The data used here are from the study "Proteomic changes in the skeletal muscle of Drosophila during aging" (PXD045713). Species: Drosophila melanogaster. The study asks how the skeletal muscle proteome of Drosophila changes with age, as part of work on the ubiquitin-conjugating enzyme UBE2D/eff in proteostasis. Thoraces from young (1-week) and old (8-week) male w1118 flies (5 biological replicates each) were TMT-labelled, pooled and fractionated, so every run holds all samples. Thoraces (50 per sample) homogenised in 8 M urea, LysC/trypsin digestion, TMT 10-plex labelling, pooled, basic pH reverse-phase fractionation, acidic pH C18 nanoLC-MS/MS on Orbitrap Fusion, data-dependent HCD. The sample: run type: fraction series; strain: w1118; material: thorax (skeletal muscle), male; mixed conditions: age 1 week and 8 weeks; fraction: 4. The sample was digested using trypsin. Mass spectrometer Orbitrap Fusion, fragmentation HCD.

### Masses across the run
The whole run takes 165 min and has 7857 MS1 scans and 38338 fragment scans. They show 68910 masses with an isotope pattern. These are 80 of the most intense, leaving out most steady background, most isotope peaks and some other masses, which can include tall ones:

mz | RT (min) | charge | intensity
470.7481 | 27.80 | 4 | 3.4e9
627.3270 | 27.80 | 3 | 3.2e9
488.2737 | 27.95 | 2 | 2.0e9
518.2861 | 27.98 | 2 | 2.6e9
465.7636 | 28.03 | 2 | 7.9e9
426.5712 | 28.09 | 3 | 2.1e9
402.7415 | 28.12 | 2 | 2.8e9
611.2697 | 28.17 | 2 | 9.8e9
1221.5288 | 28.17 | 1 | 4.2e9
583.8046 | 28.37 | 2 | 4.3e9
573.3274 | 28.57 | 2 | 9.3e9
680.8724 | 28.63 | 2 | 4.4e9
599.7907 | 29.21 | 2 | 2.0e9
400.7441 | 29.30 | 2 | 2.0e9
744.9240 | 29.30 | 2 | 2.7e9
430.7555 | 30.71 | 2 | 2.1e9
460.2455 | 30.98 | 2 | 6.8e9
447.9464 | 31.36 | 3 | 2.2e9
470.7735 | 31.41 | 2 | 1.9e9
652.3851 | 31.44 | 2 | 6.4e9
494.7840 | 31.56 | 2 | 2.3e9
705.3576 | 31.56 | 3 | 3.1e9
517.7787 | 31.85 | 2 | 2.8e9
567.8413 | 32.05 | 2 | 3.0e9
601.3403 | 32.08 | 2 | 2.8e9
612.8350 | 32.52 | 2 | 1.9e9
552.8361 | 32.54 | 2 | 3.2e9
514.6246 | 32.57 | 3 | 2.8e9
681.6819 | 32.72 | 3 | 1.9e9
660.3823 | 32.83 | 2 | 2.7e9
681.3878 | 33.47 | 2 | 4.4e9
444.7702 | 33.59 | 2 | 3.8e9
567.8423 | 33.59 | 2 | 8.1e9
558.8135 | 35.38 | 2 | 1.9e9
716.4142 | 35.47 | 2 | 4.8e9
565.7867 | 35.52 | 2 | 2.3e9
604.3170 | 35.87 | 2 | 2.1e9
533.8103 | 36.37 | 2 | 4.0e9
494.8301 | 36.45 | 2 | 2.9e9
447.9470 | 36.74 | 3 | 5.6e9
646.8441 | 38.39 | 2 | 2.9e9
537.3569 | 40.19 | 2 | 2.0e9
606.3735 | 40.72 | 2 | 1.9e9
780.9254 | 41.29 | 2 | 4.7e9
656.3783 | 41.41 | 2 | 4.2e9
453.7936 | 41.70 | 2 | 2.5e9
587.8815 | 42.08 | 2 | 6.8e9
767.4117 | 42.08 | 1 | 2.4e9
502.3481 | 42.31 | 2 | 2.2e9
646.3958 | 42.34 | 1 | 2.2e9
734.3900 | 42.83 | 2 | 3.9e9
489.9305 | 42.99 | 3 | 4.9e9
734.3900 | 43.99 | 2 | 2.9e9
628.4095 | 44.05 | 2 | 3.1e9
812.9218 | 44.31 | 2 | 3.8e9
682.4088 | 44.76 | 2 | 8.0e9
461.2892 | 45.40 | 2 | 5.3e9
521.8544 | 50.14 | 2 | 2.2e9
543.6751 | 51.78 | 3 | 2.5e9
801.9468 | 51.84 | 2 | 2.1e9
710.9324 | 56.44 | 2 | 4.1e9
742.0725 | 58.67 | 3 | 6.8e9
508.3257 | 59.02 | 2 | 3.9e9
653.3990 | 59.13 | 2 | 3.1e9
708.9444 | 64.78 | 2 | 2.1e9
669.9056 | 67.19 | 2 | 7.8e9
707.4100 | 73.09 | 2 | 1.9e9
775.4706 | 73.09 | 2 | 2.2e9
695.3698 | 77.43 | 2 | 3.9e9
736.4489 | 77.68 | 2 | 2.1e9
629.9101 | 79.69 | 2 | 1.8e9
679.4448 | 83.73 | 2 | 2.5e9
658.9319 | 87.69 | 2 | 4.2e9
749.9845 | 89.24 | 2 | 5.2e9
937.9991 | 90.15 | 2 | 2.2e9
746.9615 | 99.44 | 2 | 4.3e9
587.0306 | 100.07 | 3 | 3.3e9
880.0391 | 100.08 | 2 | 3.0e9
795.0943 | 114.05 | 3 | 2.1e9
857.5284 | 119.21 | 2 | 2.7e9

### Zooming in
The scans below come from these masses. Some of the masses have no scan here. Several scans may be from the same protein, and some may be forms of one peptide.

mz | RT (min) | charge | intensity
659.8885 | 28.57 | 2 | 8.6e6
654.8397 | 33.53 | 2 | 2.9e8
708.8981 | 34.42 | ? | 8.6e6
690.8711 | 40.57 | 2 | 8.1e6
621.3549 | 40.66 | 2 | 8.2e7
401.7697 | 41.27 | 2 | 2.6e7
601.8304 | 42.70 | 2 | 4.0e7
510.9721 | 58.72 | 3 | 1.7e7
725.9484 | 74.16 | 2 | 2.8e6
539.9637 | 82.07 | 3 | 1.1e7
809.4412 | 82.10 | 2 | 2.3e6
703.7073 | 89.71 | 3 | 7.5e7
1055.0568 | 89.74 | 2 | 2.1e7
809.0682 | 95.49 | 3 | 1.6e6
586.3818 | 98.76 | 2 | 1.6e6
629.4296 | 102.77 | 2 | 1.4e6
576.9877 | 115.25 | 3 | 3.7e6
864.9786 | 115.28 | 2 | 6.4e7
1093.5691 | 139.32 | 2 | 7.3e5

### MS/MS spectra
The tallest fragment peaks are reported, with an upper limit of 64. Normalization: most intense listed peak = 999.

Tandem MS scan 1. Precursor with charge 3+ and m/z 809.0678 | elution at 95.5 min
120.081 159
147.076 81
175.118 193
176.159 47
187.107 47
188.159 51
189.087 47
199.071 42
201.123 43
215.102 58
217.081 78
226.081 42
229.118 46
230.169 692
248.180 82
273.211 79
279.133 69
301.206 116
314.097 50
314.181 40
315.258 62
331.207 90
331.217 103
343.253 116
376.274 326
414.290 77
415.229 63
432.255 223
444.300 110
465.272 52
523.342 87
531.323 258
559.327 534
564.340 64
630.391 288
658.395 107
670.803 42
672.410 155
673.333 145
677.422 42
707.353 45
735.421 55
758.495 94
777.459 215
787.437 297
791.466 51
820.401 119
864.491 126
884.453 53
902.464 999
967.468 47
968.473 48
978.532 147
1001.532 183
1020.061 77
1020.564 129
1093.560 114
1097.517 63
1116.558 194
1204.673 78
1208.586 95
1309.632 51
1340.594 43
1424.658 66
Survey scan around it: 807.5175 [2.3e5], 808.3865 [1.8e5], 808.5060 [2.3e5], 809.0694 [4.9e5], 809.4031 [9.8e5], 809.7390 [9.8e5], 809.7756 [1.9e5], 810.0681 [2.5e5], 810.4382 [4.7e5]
Fragment assignments:
y1 +R: 175.12
y3 +GV: 331.21
y4 +T: 432.26
y5 +V: 531.32
y6 +V: 630.39
y7 +F: 777.46
y8 +S: 864.49
y9 +N: 978.53
y10 +D: 1093.56
y11 +D: 1208.59
y12 +T: 1309.63
y13 +D: 1424.66
b1 +[TMT6plex]-T: 331.22
b2 +I: 444.30
b3 +D: 559.33
b4 +L: 672.41
b5 +D: 787.44
b6 +D: 902.46
b7 +V: 1001.53
b8 +D: 1116.56
y3-NH3: 314.18
y4-NH3: 415.23
b6-H2O: 884.45
DV-CO internal: 187.11
DT-CO internal: 189.09
DT-H2O internal: 199.07
VT internal: 201.12
DV internal: 215.10
DT internal: 217.08
ID internal: 229.12
imm(F): 120.08
tag ion: 230.17
Possible sequences:
#1 [TMT6plex]-TIDLDDVDTDDNSFVVTGVR (0.99)

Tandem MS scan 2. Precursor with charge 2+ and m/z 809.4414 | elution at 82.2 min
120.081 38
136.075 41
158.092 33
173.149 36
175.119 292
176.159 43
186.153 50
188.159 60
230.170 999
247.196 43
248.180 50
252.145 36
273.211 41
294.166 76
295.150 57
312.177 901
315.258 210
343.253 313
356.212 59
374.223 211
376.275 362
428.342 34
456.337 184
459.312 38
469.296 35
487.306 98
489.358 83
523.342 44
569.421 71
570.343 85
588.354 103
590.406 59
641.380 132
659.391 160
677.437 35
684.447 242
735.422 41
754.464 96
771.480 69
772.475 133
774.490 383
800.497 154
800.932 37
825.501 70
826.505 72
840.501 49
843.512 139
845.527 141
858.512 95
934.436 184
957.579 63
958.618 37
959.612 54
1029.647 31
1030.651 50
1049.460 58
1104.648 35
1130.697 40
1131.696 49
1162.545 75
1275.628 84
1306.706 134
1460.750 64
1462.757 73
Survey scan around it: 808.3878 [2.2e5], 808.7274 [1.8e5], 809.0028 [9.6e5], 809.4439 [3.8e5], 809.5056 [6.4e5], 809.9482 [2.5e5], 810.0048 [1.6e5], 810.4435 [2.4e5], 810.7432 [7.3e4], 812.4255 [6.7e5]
Fragment assignments:
y1 +R: 175.12
y2 +H: 312.18
y8: 934.44
y9 +D: 1049.46
y10 +L: 1162.55
y11 +I: 1275.63
b1 +[TMT6plex]-I: 343.25
b2 +I: 456.34
b3 +L: 569.42
b4 +D: 684.45
b5 +S: 771.48
b6 +S: 858.51
b7 +V: 957.58
b8 +F: 1104.65
b10 +SD: 1306.71
y1-NH3: 158.09
y2-H2O: 294.17
y2-NH3: 295.15
b6-H2O: 840.50
a1: 315.26
a2: 428.34
parent-NH3 2+: 800.93
imm(F): 120.08
tag ion: 230.17
Possible sequences:
#1 [TMT6plex]-IILDSSVFSDHR (0.99)

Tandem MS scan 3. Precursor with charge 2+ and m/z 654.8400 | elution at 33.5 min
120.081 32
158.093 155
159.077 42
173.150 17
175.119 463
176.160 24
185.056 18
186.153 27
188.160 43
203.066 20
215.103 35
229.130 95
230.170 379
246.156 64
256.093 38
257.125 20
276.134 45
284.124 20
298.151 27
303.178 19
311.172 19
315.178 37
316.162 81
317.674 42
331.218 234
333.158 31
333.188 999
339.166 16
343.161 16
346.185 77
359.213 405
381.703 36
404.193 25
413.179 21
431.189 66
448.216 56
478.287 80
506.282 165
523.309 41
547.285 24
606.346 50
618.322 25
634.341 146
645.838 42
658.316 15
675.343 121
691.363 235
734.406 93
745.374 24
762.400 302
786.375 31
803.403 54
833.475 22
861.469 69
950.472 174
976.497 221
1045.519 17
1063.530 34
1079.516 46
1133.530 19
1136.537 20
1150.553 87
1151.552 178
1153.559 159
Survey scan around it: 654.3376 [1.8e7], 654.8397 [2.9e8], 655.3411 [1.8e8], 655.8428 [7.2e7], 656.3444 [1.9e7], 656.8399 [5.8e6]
Fragment assignments:
y1 +R: 175.12
y2 +A: 246.16
y3 +S: 333.19
y4 +D: 448.22
y5 +V: 547.29
y6 +A: 618.32
y7 +G: 675.34
y8 +Q: 803.40
y9 +F: 950.47
b1 +[TMT6plex]-E: 359.21
b2 +F: 506.28
b3 +Q: 634.34
b4 +G: 691.36
b5 +A: 762.40
b6 +V: 861.47
b7 +D: 976.50
b8 +S: 1063.53
y1-NH3: 158.09
y2-NH3: 229.13
y3-H2O: 315.18
y3-NH3: 316.16
y4-NH3: 431.19
y7-NH3: 658.32
y8-NH3: 786.38
b5-NH3: 745.37
b8-H2O: 1045.52
a1: 331.22
a2: 478.29
a3: 606.35
a5: 734.41
a6: 833.48
parent-H2O 2+: 645.84
SA internal: 159.08
DS-H2O internal: 185.06
DS internal: 203.07
VD internal: 215.10
QGA internal: 257.13
FQ internal: 276.13
FQG internal: 333.16
GAVD internal: 343.16
FQGA internal: 404.19
imm(F): 120.08
tag ion: 230.17
Possible sequences:
#1 [TMT6plex]-EFQGAVDSAR (0.99)

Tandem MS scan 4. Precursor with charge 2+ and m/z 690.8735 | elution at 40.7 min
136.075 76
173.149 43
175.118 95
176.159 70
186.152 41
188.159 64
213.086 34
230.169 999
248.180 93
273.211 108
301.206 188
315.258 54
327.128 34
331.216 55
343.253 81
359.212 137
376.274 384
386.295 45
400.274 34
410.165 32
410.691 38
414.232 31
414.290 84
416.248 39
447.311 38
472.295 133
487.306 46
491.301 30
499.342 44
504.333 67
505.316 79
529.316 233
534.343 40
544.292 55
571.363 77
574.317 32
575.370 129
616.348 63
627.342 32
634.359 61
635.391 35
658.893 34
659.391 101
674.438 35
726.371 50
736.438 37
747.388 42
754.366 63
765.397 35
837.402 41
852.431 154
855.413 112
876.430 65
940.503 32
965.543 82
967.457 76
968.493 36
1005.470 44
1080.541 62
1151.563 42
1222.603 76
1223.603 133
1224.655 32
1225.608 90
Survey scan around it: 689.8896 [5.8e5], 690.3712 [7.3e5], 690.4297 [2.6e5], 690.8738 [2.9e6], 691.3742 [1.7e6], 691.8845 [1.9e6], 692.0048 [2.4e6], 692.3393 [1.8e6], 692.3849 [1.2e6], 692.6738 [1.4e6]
Fragment assignments:
y1 +K[TMT6plex]: 376.27
y2 +E: 505.32
y3 +E: 634.36
y4 +M: 765.40
y5 +S: 852.43
y6 +D: 967.46
y7 +I: 1080.54
b1 +[TMT6plex]-A: 301.21
b2 +I: 414.29
b3 +D: 529.32
b4 +S: 616.35
b5 +M: 747.39
b6 +E: 876.43
b7 +E: 1005.47
y2-H2O: 487.31
a1: 273.21
a2: 386.30
tag ion: 230.17
Possible sequences:
#1 [TMT6plex]-AIDSMEEK[TMT6plex] (0.99)
Another precursor seems to contribute: [TMT6plex]-WGTATTSAK[TMT6plex] (2+, m/z 690.90): y2 447.31, y3 534.34, b3 574.32, y4 635.39, y5 736.44, y8 965.54

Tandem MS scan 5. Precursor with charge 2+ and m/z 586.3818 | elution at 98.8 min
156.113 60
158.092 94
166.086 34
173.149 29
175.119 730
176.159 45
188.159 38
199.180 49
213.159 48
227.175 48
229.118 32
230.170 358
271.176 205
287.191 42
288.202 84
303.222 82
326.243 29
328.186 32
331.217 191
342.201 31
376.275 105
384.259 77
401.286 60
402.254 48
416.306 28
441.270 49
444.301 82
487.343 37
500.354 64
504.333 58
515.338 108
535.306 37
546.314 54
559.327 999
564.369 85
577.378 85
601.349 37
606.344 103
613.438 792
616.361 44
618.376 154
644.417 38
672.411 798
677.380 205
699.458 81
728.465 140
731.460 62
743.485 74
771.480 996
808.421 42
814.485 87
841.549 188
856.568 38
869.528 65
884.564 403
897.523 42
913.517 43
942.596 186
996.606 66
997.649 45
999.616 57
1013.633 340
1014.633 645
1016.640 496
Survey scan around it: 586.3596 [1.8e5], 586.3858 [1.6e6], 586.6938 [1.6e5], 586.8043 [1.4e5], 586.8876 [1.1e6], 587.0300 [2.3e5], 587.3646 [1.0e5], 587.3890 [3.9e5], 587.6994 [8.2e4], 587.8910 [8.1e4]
Fragment assignments:
y1 +R: 175.12
y2 +L: 288.20
y3 +I: 401.29
y4 +V: 500.35
y5 +I: 613.44
y6 +D: 728.47
y7 +L: 841.55
b1 +[TMT6plex]-T: 331.22
b2 +L: 444.30
b3 +D: 559.33
b4 +I: 672.41
b5 +V: 771.48
b6 +I: 884.56
b7 +L: 997.65
y1-NH3: 158.09
y2-NH3: 271.18
y3-NH3: 384.26
a1: 303.22
a2: 416.31
a4: 644.42
a5: 743.49
a6: 856.57
parent-H2O 2+: 577.38
IL-CO internal: 199.18
IV internal: 213.16
IL internal: 227.18
LD internal: 229.12
IVI internal: 326.24
DIV internal: 328.19
LDI internal: 342.20
LDIV internal: 441.27
tag ion: 230.17
Possible sequences:
#1 [TMT6plex]-TLDIVILR (0.99)
Another precursor seems to contribute: [TMT6plex]-TALAIDTIINQK[TMT6plex] (3+, m/z 587.03): y1 376.28, b2 402.25, y2 504.33, b3 515.34, y3 618.38, b5 699.46, y4 731.46, b6 814.49

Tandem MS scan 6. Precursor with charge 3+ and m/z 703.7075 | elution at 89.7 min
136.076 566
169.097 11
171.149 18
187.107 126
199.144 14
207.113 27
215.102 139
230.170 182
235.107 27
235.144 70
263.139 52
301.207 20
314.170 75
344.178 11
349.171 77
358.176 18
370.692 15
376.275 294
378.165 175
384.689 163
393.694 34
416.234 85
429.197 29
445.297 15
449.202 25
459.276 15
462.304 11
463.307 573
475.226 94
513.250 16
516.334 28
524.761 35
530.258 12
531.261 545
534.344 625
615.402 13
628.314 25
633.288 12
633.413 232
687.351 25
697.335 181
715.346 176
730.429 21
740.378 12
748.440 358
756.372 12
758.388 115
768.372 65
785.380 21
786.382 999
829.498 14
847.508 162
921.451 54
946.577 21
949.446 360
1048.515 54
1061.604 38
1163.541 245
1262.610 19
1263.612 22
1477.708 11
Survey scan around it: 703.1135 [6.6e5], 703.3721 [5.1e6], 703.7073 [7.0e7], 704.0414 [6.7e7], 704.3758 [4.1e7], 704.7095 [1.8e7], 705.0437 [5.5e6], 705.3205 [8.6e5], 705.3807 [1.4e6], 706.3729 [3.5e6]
Fragment assignments:
y1 +K[TMT6plex]: 376.28
y2 +S: 463.31
y3 +A: 534.34
y4 +V: 633.41
y5 +D: 748.44
y6 +V: 847.51
y7 +V: 946.58
y8 +D: 1061.60
b1 +[TMT6plex]-A: 301.21
b2 +D: 416.23
b3 +D: 531.26
b4 +P: 628.31
b5 +S: 715.35
b6 +A: 786.38
b7 +Y: 949.45
b8 +V: 1048.52
b9 +D: 1163.54
b10 +V: 1262.61
y2-H2O: 445.30
y3-H2O: 516.33
y4-H2O: 615.40
y5-H2O: 730.43
y6-H2O: 829.50
b3-H2O: 513.25
b5-H2O: 697.34
b6-H2O: 768.37
a5: 687.35
a6: 758.39
a7: 921.45
VV-CO internal: 171.15
VD-CO internal: 187.11
VV internal: 199.14
AY-CO internal: 207.11
VD internal: 215.10
AY internal: 235.11
YV-CO internal: 235.14
YV internal: 263.14
VDV internal: 314.17
YVD internal: 378.17
DVVD internal: 429.20
AYVD internal: 449.20
PSAYVD internal: 633.29
imm(Y): 136.08
tag ion: 230.17
b10 iso1: 1263.61
Possible sequences:
#1 [TMT6plex]-ADDPSAYVDVVDVASK[TMT6plex] (0.99)

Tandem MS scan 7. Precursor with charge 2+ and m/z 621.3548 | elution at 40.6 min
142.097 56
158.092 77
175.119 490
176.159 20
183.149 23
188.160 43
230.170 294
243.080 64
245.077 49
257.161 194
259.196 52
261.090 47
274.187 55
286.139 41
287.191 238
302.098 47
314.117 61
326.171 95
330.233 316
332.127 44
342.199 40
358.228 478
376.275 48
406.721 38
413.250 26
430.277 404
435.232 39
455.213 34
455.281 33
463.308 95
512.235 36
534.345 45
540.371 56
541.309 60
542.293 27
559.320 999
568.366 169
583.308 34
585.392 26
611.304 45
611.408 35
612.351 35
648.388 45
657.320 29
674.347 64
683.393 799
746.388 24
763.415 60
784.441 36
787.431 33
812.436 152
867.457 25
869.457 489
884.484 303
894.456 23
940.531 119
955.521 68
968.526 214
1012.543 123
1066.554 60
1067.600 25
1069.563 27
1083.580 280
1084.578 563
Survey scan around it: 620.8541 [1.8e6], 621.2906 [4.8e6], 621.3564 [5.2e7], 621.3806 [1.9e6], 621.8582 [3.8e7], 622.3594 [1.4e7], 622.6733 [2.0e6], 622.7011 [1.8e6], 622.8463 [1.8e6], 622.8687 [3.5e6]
Fragment assignments:
y1 +R: 175.12
y2 +V: 274.19
y4 +GV: 430.28
y5 +E: 559.32
y6 +D: 674.35
y7 +L: 787.43
y8 +P: 884.48
y9 +A: 955.52
b1 +[TMT6plex]-G: 287.19
b2 +A: 358.23
b3 +P: 455.28
b4 +L: 568.37
b5 +D: 683.39
b6 +E: 812.44
b7 +G: 869.46
b8 +V: 968.53
b9 +V: 1067.60
y1-NH3: 158.09
y2-NH3: 257.16
y4-NH3: 413.25
y5-H2O: 541.31
y5-NH3: 542.29
y6-NH3: 657.32
y8-NH3: 867.46
a1: 259.20
a2: 330.23
a4: 540.37
a6: 784.44
a8: 940.53
parent-H2O 2+: 612.35
DE internal: 245.08
EGV internal: 286.14
DEG internal: 302.10
PLD internal: 326.17
PLDE internal: 455.21
PLDEG internal: 512.24
PLDEGV internal: 611.30
tag ion: 230.17
Possible sequences:
#1 [TMT6plex]-GAPLDEGVVR (0.99)

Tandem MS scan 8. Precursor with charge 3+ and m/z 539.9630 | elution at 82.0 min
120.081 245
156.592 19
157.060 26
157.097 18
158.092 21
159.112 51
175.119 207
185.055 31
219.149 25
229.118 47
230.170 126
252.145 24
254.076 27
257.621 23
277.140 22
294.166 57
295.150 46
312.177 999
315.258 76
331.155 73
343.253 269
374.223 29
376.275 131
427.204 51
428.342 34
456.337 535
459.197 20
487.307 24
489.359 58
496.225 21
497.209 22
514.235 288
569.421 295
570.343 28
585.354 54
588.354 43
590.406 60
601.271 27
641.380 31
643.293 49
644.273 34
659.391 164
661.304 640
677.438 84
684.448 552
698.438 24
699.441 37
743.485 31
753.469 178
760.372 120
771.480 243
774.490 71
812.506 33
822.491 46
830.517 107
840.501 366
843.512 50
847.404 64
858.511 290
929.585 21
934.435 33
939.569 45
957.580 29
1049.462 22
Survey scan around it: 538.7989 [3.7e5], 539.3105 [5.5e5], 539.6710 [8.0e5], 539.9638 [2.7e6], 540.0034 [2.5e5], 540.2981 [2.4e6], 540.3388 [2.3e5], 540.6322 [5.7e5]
The same neutral mass as scan 2, in a different charge state and at about the same time. The peaks in common include that scan's b4, b5, b6, b7, y1, y2, y8 and y9.
Fragment assignments:
y1 +R: 175.12
y2 +H: 312.18
y2 2+: 156.59
y3 +D: 427.20
y4 +S: 514.24
y4 2+: 257.62
y5 +F: 661.30
y5 2+: 331.16
y6 +V: 760.37
y7 +S: 847.40
y8 +S: 934.44
y9 +D: 1049.46
b1 +[TMT6plex]-I: 343.25
b2 +I: 456.34
b3 +L: 569.42
b4 +D: 684.45
b5 +S: 771.48
b6 +S: 858.51
b7 +V: 957.58
y1-NH3: 158.09
y2-H2O: 294.17
y2-NH3: 295.15
y4-H2O: 496.23
y4-NH3: 497.21
y5-H2O: 643.29
y5-NH3: 644.27
b5-H2O: 753.47
b6-H2O: 840.50
b7-H2O: 939.57
a1: 315.26
a2: 428.34
a5: 743.49
a6: 830.52
a7: 929.59
LD internal: 229.12
imm(F): 120.08
tag ion: 230.17
Possible sequences:
#1 [TMT6plex]-IILDSSVFSDHR (0.99)

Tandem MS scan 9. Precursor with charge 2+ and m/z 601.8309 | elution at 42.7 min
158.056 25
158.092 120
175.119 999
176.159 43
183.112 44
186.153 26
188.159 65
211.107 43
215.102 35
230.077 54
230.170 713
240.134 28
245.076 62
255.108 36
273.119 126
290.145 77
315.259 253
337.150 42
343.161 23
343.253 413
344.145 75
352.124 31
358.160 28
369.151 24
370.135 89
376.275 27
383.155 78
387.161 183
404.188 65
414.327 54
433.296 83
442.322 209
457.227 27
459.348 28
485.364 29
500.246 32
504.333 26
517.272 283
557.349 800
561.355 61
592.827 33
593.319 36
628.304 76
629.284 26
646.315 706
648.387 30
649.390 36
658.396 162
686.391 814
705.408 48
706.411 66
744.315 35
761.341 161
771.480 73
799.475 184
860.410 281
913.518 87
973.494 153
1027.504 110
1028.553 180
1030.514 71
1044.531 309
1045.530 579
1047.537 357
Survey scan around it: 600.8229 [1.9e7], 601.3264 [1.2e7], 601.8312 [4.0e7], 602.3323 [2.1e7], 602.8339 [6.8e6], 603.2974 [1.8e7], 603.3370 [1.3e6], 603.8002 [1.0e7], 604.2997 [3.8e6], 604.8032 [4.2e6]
Fragment assignments:
y1 +R: 175.12
y2 +D: 290.15
y3 +N: 404.19
y4 +I: 517.27
y5 +E: 646.32
y6 +D: 761.34
y7 +V: 860.41
b1 +[TMT6plex]-L: 343.25
b2 +V: 442.32
b3 +D: 557.35
b4 +E: 686.39
b5 +I: 799.48
b6 +N: 913.52
b7 +D: 1028.55
y1-NH3: 158.09
y2-NH3: 273.12
y3-NH3: 387.16
y4-NH3: 500.25
y5-H2O: 628.30
y5-NH3: 629.28
y6-NH3: 744.32
a1: 315.26
a2: 414.33
a4: 658.40
a5: 771.48
parent-H2O 2+: 592.83
parent-NH3 2+: 593.32
VD internal: 215.10
ND internal: 230.08
DE internal: 245.08
IND internal: 343.16
VDE internal: 344.15
DEI internal: 358.16
VDEI internal: 457.23
tag ion: 230.17
Possible sequences:
#1 [TMT6plex]-LVDEINDR (0.99)

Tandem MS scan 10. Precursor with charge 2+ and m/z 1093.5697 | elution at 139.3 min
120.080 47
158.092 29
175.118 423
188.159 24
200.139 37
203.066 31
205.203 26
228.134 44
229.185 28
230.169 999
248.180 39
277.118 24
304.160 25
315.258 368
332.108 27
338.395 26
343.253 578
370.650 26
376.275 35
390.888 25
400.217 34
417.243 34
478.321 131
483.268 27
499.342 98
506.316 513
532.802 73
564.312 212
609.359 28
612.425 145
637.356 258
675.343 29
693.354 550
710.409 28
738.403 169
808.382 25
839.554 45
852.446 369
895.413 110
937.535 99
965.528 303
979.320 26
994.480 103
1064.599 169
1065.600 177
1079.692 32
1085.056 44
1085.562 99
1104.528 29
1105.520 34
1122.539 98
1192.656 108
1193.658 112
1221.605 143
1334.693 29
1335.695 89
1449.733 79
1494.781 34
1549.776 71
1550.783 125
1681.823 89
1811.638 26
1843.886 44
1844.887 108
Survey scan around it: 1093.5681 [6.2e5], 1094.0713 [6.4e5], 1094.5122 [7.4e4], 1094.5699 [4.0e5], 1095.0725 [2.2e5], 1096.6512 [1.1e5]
Fragment assignments:
y1 +R: 175.12
y2 +E: 304.16
y3 +L: 417.24
y4 +F: 564.31
y5 +E: 693.35
y6 +D: 808.38
y7 +S: 895.41
y8 +V: 994.48
y9 +Q: 1122.54
y10 +V: 1221.61
y11 +L: 1334.69
y13 +TN: 1549.78
y15 +YM: 1843.89
b1 +[TMT6plex]-L: 343.25
b2 +Y: 506.32
b3 +M: 637.36
b4 +T: 738.40
b5 +N: 852.45
b6 +L: 965.53
b7 +V: 1064.60
b8 +Q: 1192.66
y1-NH3: 158.09
y3-NH3: 400.22
y5-H2O: 675.34
y9-H2O: 1104.53
y9-NH3: 1105.52
a1: 315.26
a2: 478.32
a3: 609.36
a4: 710.41
a6: 937.54
parent-NH3 2+: 1085.06
NL-CO internal: 200.14
SD internal: 203.07
NL internal: 228.13
EF internal: 277.12
SDE internal: 332.11
imm(F): 120.08
tag ion: 230.17
b7 iso1: 1065.60
parent-NH3 2+ iso1: 1085.56
b8 iso1: 1193.66
y13 iso1: 1550.78
Possible sequences:
#1 [TMT6plex]-LYMTNLVQVSDEFLER (0.99)

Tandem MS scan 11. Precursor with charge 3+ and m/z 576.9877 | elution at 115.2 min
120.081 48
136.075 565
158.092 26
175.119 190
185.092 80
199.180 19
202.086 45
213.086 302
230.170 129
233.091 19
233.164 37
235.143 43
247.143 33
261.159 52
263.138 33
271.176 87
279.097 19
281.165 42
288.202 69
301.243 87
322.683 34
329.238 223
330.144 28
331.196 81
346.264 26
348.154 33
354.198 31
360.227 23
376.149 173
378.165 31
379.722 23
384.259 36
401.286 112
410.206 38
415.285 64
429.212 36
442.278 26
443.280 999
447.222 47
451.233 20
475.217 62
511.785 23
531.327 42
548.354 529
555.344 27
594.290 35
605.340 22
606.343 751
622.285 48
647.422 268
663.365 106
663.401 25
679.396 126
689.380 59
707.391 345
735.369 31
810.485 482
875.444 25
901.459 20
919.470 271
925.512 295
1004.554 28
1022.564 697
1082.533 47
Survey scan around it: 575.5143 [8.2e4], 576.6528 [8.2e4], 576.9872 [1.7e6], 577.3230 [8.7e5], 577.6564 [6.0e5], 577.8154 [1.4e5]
Fragment assignments:
y1 +R: 175.12
y2 +L: 288.20
y3 +L: 401.29
y4 +F: 548.35
y5 +V: 647.42
y6 +Y: 810.49
y7 +D: 925.51
y8 +P: 1022.56
y8 2+: 511.79
b1 +[TMT6plex]-V: 329.24
b2 +N: 443.28
b3 +Y: 606.34
b4 +T: 707.39
b6 +PD: 919.47
b7 +Y: 1082.53
y1-NH3: 158.09
y2-NH3: 271.18
y3-NH3: 384.26
y4-NH3: 531.33
y8-H2O: 1004.55
b4-H2O: 689.38
b6-H2O: 901.46
a1: 301.24
a2: 415.29
a4: 679.40
PD-CO internal: 185.09
PD internal: 213.09
FL-CO internal: 233.16
YV-CO internal: 235.14
VF internal: 247.14
FL internal: 261.16
YV internal: 263.14
DY internal: 279.10
VFL internal: 360.23
PDY internal: 376.15
DYV internal: 378.17
YVF internal: 410.21
PDYV internal: 475.22
PDYVF internal: 622.29
PDYVFL internal: 735.37
imm(F): 120.08
imm(Y): 136.08
tag ion: 230.17
Possible sequences:
#1 [TMT6plex]-VNYTPDYVFLLR (0.99)

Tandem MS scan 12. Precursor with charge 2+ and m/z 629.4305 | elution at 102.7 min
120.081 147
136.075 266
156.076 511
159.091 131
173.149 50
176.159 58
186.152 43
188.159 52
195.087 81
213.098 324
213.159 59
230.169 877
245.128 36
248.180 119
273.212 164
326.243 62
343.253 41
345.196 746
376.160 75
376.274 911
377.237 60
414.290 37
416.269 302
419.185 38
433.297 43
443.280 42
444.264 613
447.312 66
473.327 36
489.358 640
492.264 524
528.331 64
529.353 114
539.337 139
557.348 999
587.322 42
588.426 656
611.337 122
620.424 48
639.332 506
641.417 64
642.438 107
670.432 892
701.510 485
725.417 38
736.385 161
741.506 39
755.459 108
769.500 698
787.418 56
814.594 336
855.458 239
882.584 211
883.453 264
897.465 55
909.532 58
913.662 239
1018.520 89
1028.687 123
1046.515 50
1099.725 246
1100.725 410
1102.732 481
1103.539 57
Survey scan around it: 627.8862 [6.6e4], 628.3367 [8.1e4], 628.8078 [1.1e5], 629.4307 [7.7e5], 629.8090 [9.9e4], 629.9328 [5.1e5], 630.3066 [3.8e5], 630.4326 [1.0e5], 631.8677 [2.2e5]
Fragment assignments:
y1 +K[TMT6plex]: 376.27
y2 +L: 489.36
y3 +V: 588.43
y4 +L: 701.51
y5 +L: 814.59
y6 +V: 913.66
b1 +[TMT6plex]-D: 345.20
b2 +V: 444.26
b3 +L: 557.35
b4 +L: 670.43
b5 +V: 769.50
b6 +L: 882.58
b3-H2O: 539.34
a2: 416.27
a3: 529.35
a4: 642.44
a5: 741.51
parent-H2O 2+: 620.42
VL internal: 213.16
VLL internal: 326.24
tag ion: 230.17
Possible sequences:
#1 [TMT6plex]-DVLLVLK[TMT6plex] (0.45)
#2 [TMT6plex]-DVLLVIK[TMT6plex] (0.45)
#3 [TMT6plex]-DVLIVLK[TMT6plex] (0.10)

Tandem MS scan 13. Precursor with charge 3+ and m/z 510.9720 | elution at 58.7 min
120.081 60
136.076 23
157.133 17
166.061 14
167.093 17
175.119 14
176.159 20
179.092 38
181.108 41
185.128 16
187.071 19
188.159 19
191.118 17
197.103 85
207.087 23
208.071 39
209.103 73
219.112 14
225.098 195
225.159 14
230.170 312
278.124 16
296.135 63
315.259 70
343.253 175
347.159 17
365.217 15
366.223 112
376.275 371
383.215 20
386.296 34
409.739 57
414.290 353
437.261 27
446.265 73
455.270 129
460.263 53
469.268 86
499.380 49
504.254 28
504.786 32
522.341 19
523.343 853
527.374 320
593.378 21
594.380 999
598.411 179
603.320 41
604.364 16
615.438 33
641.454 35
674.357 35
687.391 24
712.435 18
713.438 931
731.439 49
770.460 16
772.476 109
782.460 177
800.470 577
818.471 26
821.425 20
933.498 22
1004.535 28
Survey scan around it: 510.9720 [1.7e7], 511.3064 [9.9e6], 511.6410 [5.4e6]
Fragment assignments:
y1 +K[TMT6plex]: 376.28
y2 +F: 523.34
y3 +A: 594.38
y4 +H: 731.44
y4 2+: 366.22
y5 +S: 818.47
y5 2+: 409.74
y6 +D: 933.50
y7 +A: 1004.54
b1 +[TMT6plex]-L: 343.25
b2 +A: 414.29
b3 +I: 527.37
b4 +A: 598.41
b5 +D: 713.44
b6 +S: 800.47
b7 2+ +H: 469.27
b8 2+ +A: 504.79
b6-H2O: 782.46
b7-H2O 2+: 460.26
a1: 315.26
a2: 386.30
a3: 499.38
a6: 772.48
AI-CO internal: 157.13
HA-CO internal: 181.11
AI internal: 185.13
AD internal: 187.07
AF-CO internal: 191.12
SH-CO internal: 197.10
SH-H2O internal: 207.09
HA internal: 209.10
AF internal: 219.11
SH internal: 225.10
SHA-H2O internal: 278.12
SHA internal: 296.14
imm(F): 120.08
tag ion: 230.17
Possible sequences:
#1 [TMT6plex]-LAIADSHAFK[TMT6plex] (0.99)

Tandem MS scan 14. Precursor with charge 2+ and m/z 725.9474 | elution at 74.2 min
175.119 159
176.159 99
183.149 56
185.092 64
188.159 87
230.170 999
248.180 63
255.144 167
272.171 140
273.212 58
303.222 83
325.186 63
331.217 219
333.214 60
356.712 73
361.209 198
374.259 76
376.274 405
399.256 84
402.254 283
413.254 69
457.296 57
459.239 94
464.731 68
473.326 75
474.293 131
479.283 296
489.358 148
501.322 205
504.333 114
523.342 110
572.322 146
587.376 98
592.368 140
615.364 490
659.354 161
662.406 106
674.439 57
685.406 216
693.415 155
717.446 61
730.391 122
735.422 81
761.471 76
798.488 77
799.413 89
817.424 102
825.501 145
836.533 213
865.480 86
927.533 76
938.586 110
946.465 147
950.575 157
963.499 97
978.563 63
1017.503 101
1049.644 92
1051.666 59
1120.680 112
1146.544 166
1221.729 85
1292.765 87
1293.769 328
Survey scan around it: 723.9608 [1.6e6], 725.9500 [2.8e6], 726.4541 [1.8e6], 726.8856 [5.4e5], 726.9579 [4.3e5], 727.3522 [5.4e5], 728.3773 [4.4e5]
Fragment assignments:
y1 +R: 175.12
y2 +P: 272.17
y7: 836.53
y8 +N: 950.58
y9 +V: 1049.64
y10 +A: 1120.68
b1 +[TMT6plex]-T: 331.22
b2 +A: 402.25
b3 +V: 501.32
b4 +N: 615.36
b6 +PI: 825.50
b7 +L: 938.59
b8 +L: 1051.67
y2-NH3: 255.14
a1: 303.22
a2: 374.26
a3: 473.33
NPI internal: 325.19
tag ion: 230.17
Possible sequences:
#1 [TMT6plex]-TAVNPILLQPR (0.99)

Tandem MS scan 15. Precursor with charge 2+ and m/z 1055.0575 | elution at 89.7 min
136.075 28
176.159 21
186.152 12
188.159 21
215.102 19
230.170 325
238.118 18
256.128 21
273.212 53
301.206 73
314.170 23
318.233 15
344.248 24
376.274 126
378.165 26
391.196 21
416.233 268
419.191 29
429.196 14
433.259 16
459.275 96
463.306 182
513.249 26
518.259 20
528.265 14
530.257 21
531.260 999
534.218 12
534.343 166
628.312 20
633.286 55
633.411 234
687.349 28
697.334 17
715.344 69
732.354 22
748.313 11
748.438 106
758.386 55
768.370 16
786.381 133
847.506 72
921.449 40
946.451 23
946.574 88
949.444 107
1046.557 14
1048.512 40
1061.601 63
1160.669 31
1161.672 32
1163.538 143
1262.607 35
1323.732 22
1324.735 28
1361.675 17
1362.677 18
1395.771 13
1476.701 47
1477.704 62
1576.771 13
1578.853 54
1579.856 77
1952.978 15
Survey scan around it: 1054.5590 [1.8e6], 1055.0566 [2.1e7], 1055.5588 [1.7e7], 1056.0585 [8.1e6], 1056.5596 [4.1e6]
Same neutral mass as scan 6, at another charge and at about the same time. Recurring here: that scan's y1, y2, y3, y4, y5, y6, y7 and y8.
Fragment assignments:
y1 +K[TMT6plex]: 376.27
y2 +S: 463.31
y3 +A: 534.34
y4 +V: 633.41
y5 +D: 748.44
y6 +V: 847.51
y7 +V: 946.57
y8 +D: 1061.60
y9 +V: 1160.67
y10 +Y: 1323.73
y13 +PSA: 1578.85
b1 +[TMT6plex]-A: 301.21
b2 +D: 416.23
b3 +D: 531.26
b4 +P: 628.31
b5 +S: 715.34
b6 +A: 786.38
b7 +Y: 949.44
b8 +V: 1048.51
b9 +D: 1163.54
b10 +V: 1262.61
b11 +V: 1361.68
b12 +D: 1476.70
b3-H2O: 513.25
b5-H2O: 697.33
b6-H2O: 768.37
a1: 273.21
a5: 687.35
a6: 758.39
a7: 921.45
VD internal: 215.10
PSA-H2O internal: 238.12
PSA internal: 256.13
VDV internal: 314.17
YVD internal: 378.17
PSAY internal: 419.19
DVVD internal: 429.20
PSAYV internal: 518.26
PSAYVD internal: 633.29
imm(Y): 136.08
tag ion: 230.17
y9 iso1: 1161.67
y10 iso1: 1324.74
b11 iso1: 1362.68
b12 iso1: 1477.70
y13 iso1: 1579.86
Possible sequences:
#1 [TMT6plex]-ADDPSAYVDVVDVASK[TMT6plex] (0.99)

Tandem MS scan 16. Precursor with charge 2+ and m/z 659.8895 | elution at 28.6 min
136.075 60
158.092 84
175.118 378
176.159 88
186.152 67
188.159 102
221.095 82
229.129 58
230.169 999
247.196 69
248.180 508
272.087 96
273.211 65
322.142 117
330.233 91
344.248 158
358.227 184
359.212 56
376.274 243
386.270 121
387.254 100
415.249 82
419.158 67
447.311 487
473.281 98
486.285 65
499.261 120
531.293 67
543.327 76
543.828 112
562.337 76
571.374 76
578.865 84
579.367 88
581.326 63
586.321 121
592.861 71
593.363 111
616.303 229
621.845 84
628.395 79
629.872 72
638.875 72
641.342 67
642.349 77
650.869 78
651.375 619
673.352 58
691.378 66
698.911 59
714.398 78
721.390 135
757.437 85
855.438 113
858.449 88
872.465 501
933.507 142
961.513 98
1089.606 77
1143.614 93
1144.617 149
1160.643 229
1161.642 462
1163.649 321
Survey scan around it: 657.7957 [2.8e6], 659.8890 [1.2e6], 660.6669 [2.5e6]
Fragment assignments:
y1 +K[TMT6plex]: 376.27
y2 +A: 447.31
y3 +D: 562.34
y4 +E: 691.38
y6 +IE: 933.51
b1 +[TMT6plex]-R: 386.27
b3 +IE: 628.40
b4 +E: 757.44
b5 +D: 872.47
b5-NH3: 855.44
parent-NH3 2+: 651.38
tag ion: 230.17
Possible sequences:
#1 [TMT6plex]-RIEEDAK[TMT6plex] (0.65)

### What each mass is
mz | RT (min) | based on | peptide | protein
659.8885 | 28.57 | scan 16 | [TMT6plex]-RIEEDAK[TMT6plex] (uncertain) | Cyp12e1, if the peptide is right
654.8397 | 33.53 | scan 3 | [TMT6plex]-EFQGAVDSAR | Chc
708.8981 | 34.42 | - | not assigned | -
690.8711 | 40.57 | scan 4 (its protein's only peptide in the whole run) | [TMT6plex]-AIDSMEEK[TMT6plex] | brm (rests on one peptide)
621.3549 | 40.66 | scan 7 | [TMT6plex]-GAPLDEGVVR | IP11337p (Q4V6I6)
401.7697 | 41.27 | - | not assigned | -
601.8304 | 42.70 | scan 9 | [TMT6plex]-LVDEINDR | a variant or close relative of Cul5
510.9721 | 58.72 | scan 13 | [TMT6plex]-LAIADSHAFK[TMT6plex] | IP11337p (Q4V6I6)
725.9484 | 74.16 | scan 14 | [TMT6plex]-TAVNPILLQPR | Cyp12e1
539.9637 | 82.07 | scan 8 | [TMT6plex]-IILDSSVFSDHR | Chc
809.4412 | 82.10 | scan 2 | [TMT6plex]-IILDSSVFSDHR | Chc
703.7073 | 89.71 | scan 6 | [TMT6plex]-ADDPSAYVDVVDVASK[TMT6plex] | Chc
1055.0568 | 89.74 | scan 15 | [TMT6plex]-ADDPSAYVDVVDVASK[TMT6plex] | Chc
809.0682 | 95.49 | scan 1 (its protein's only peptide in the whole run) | [TMT6plex]-TIDLDDVDTDDNSFVVTGVR | orion (rests on one peptide)
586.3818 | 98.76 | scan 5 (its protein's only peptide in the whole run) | [TMT6plex]-TLDIVILR | HtrA2 (rests on one peptide)
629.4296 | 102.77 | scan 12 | [TMT6plex]-DVLLVLK[TMT6plex] (I or L uncertain) | Cul5
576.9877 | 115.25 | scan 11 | [TMT6plex]-VNYTPDYVFLLR | Chc
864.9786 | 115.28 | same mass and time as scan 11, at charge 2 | [TMT6plex]-VNYTPDYVFLLR | Chc
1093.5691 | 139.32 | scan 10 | [TMT6plex]-LYMTNLVQVSDEFLER | Cyp12e1

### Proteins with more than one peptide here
- Scans 2, 3, 6, 8, 11 and 15: 4 peptides of Clathrin heavy chain (Chc, P29742). These scans cover residues 509-520, 1012-1023, 1132-1147 and 1237-1246 of its 1678 residues.
- Scans 7 and 13: 2 peptides of IP11337p (CG5321, Q4V6I6). These scans cover residues 187-196 and 355-364 of its 421 residues.
- Scans 9 and 12: 2 peptides of Cullin-5 (Cul5, Q9VAQ0) or of its close relatives.
- Scans 10 and 14: 2 peptides of Probable cytochrome P450 12e1, mitochondrial (Cyp12e1, Q9VGZ0). These scans cover residues 148-158 and 162-177 of its 522 residues. Scan 16 may belong here too.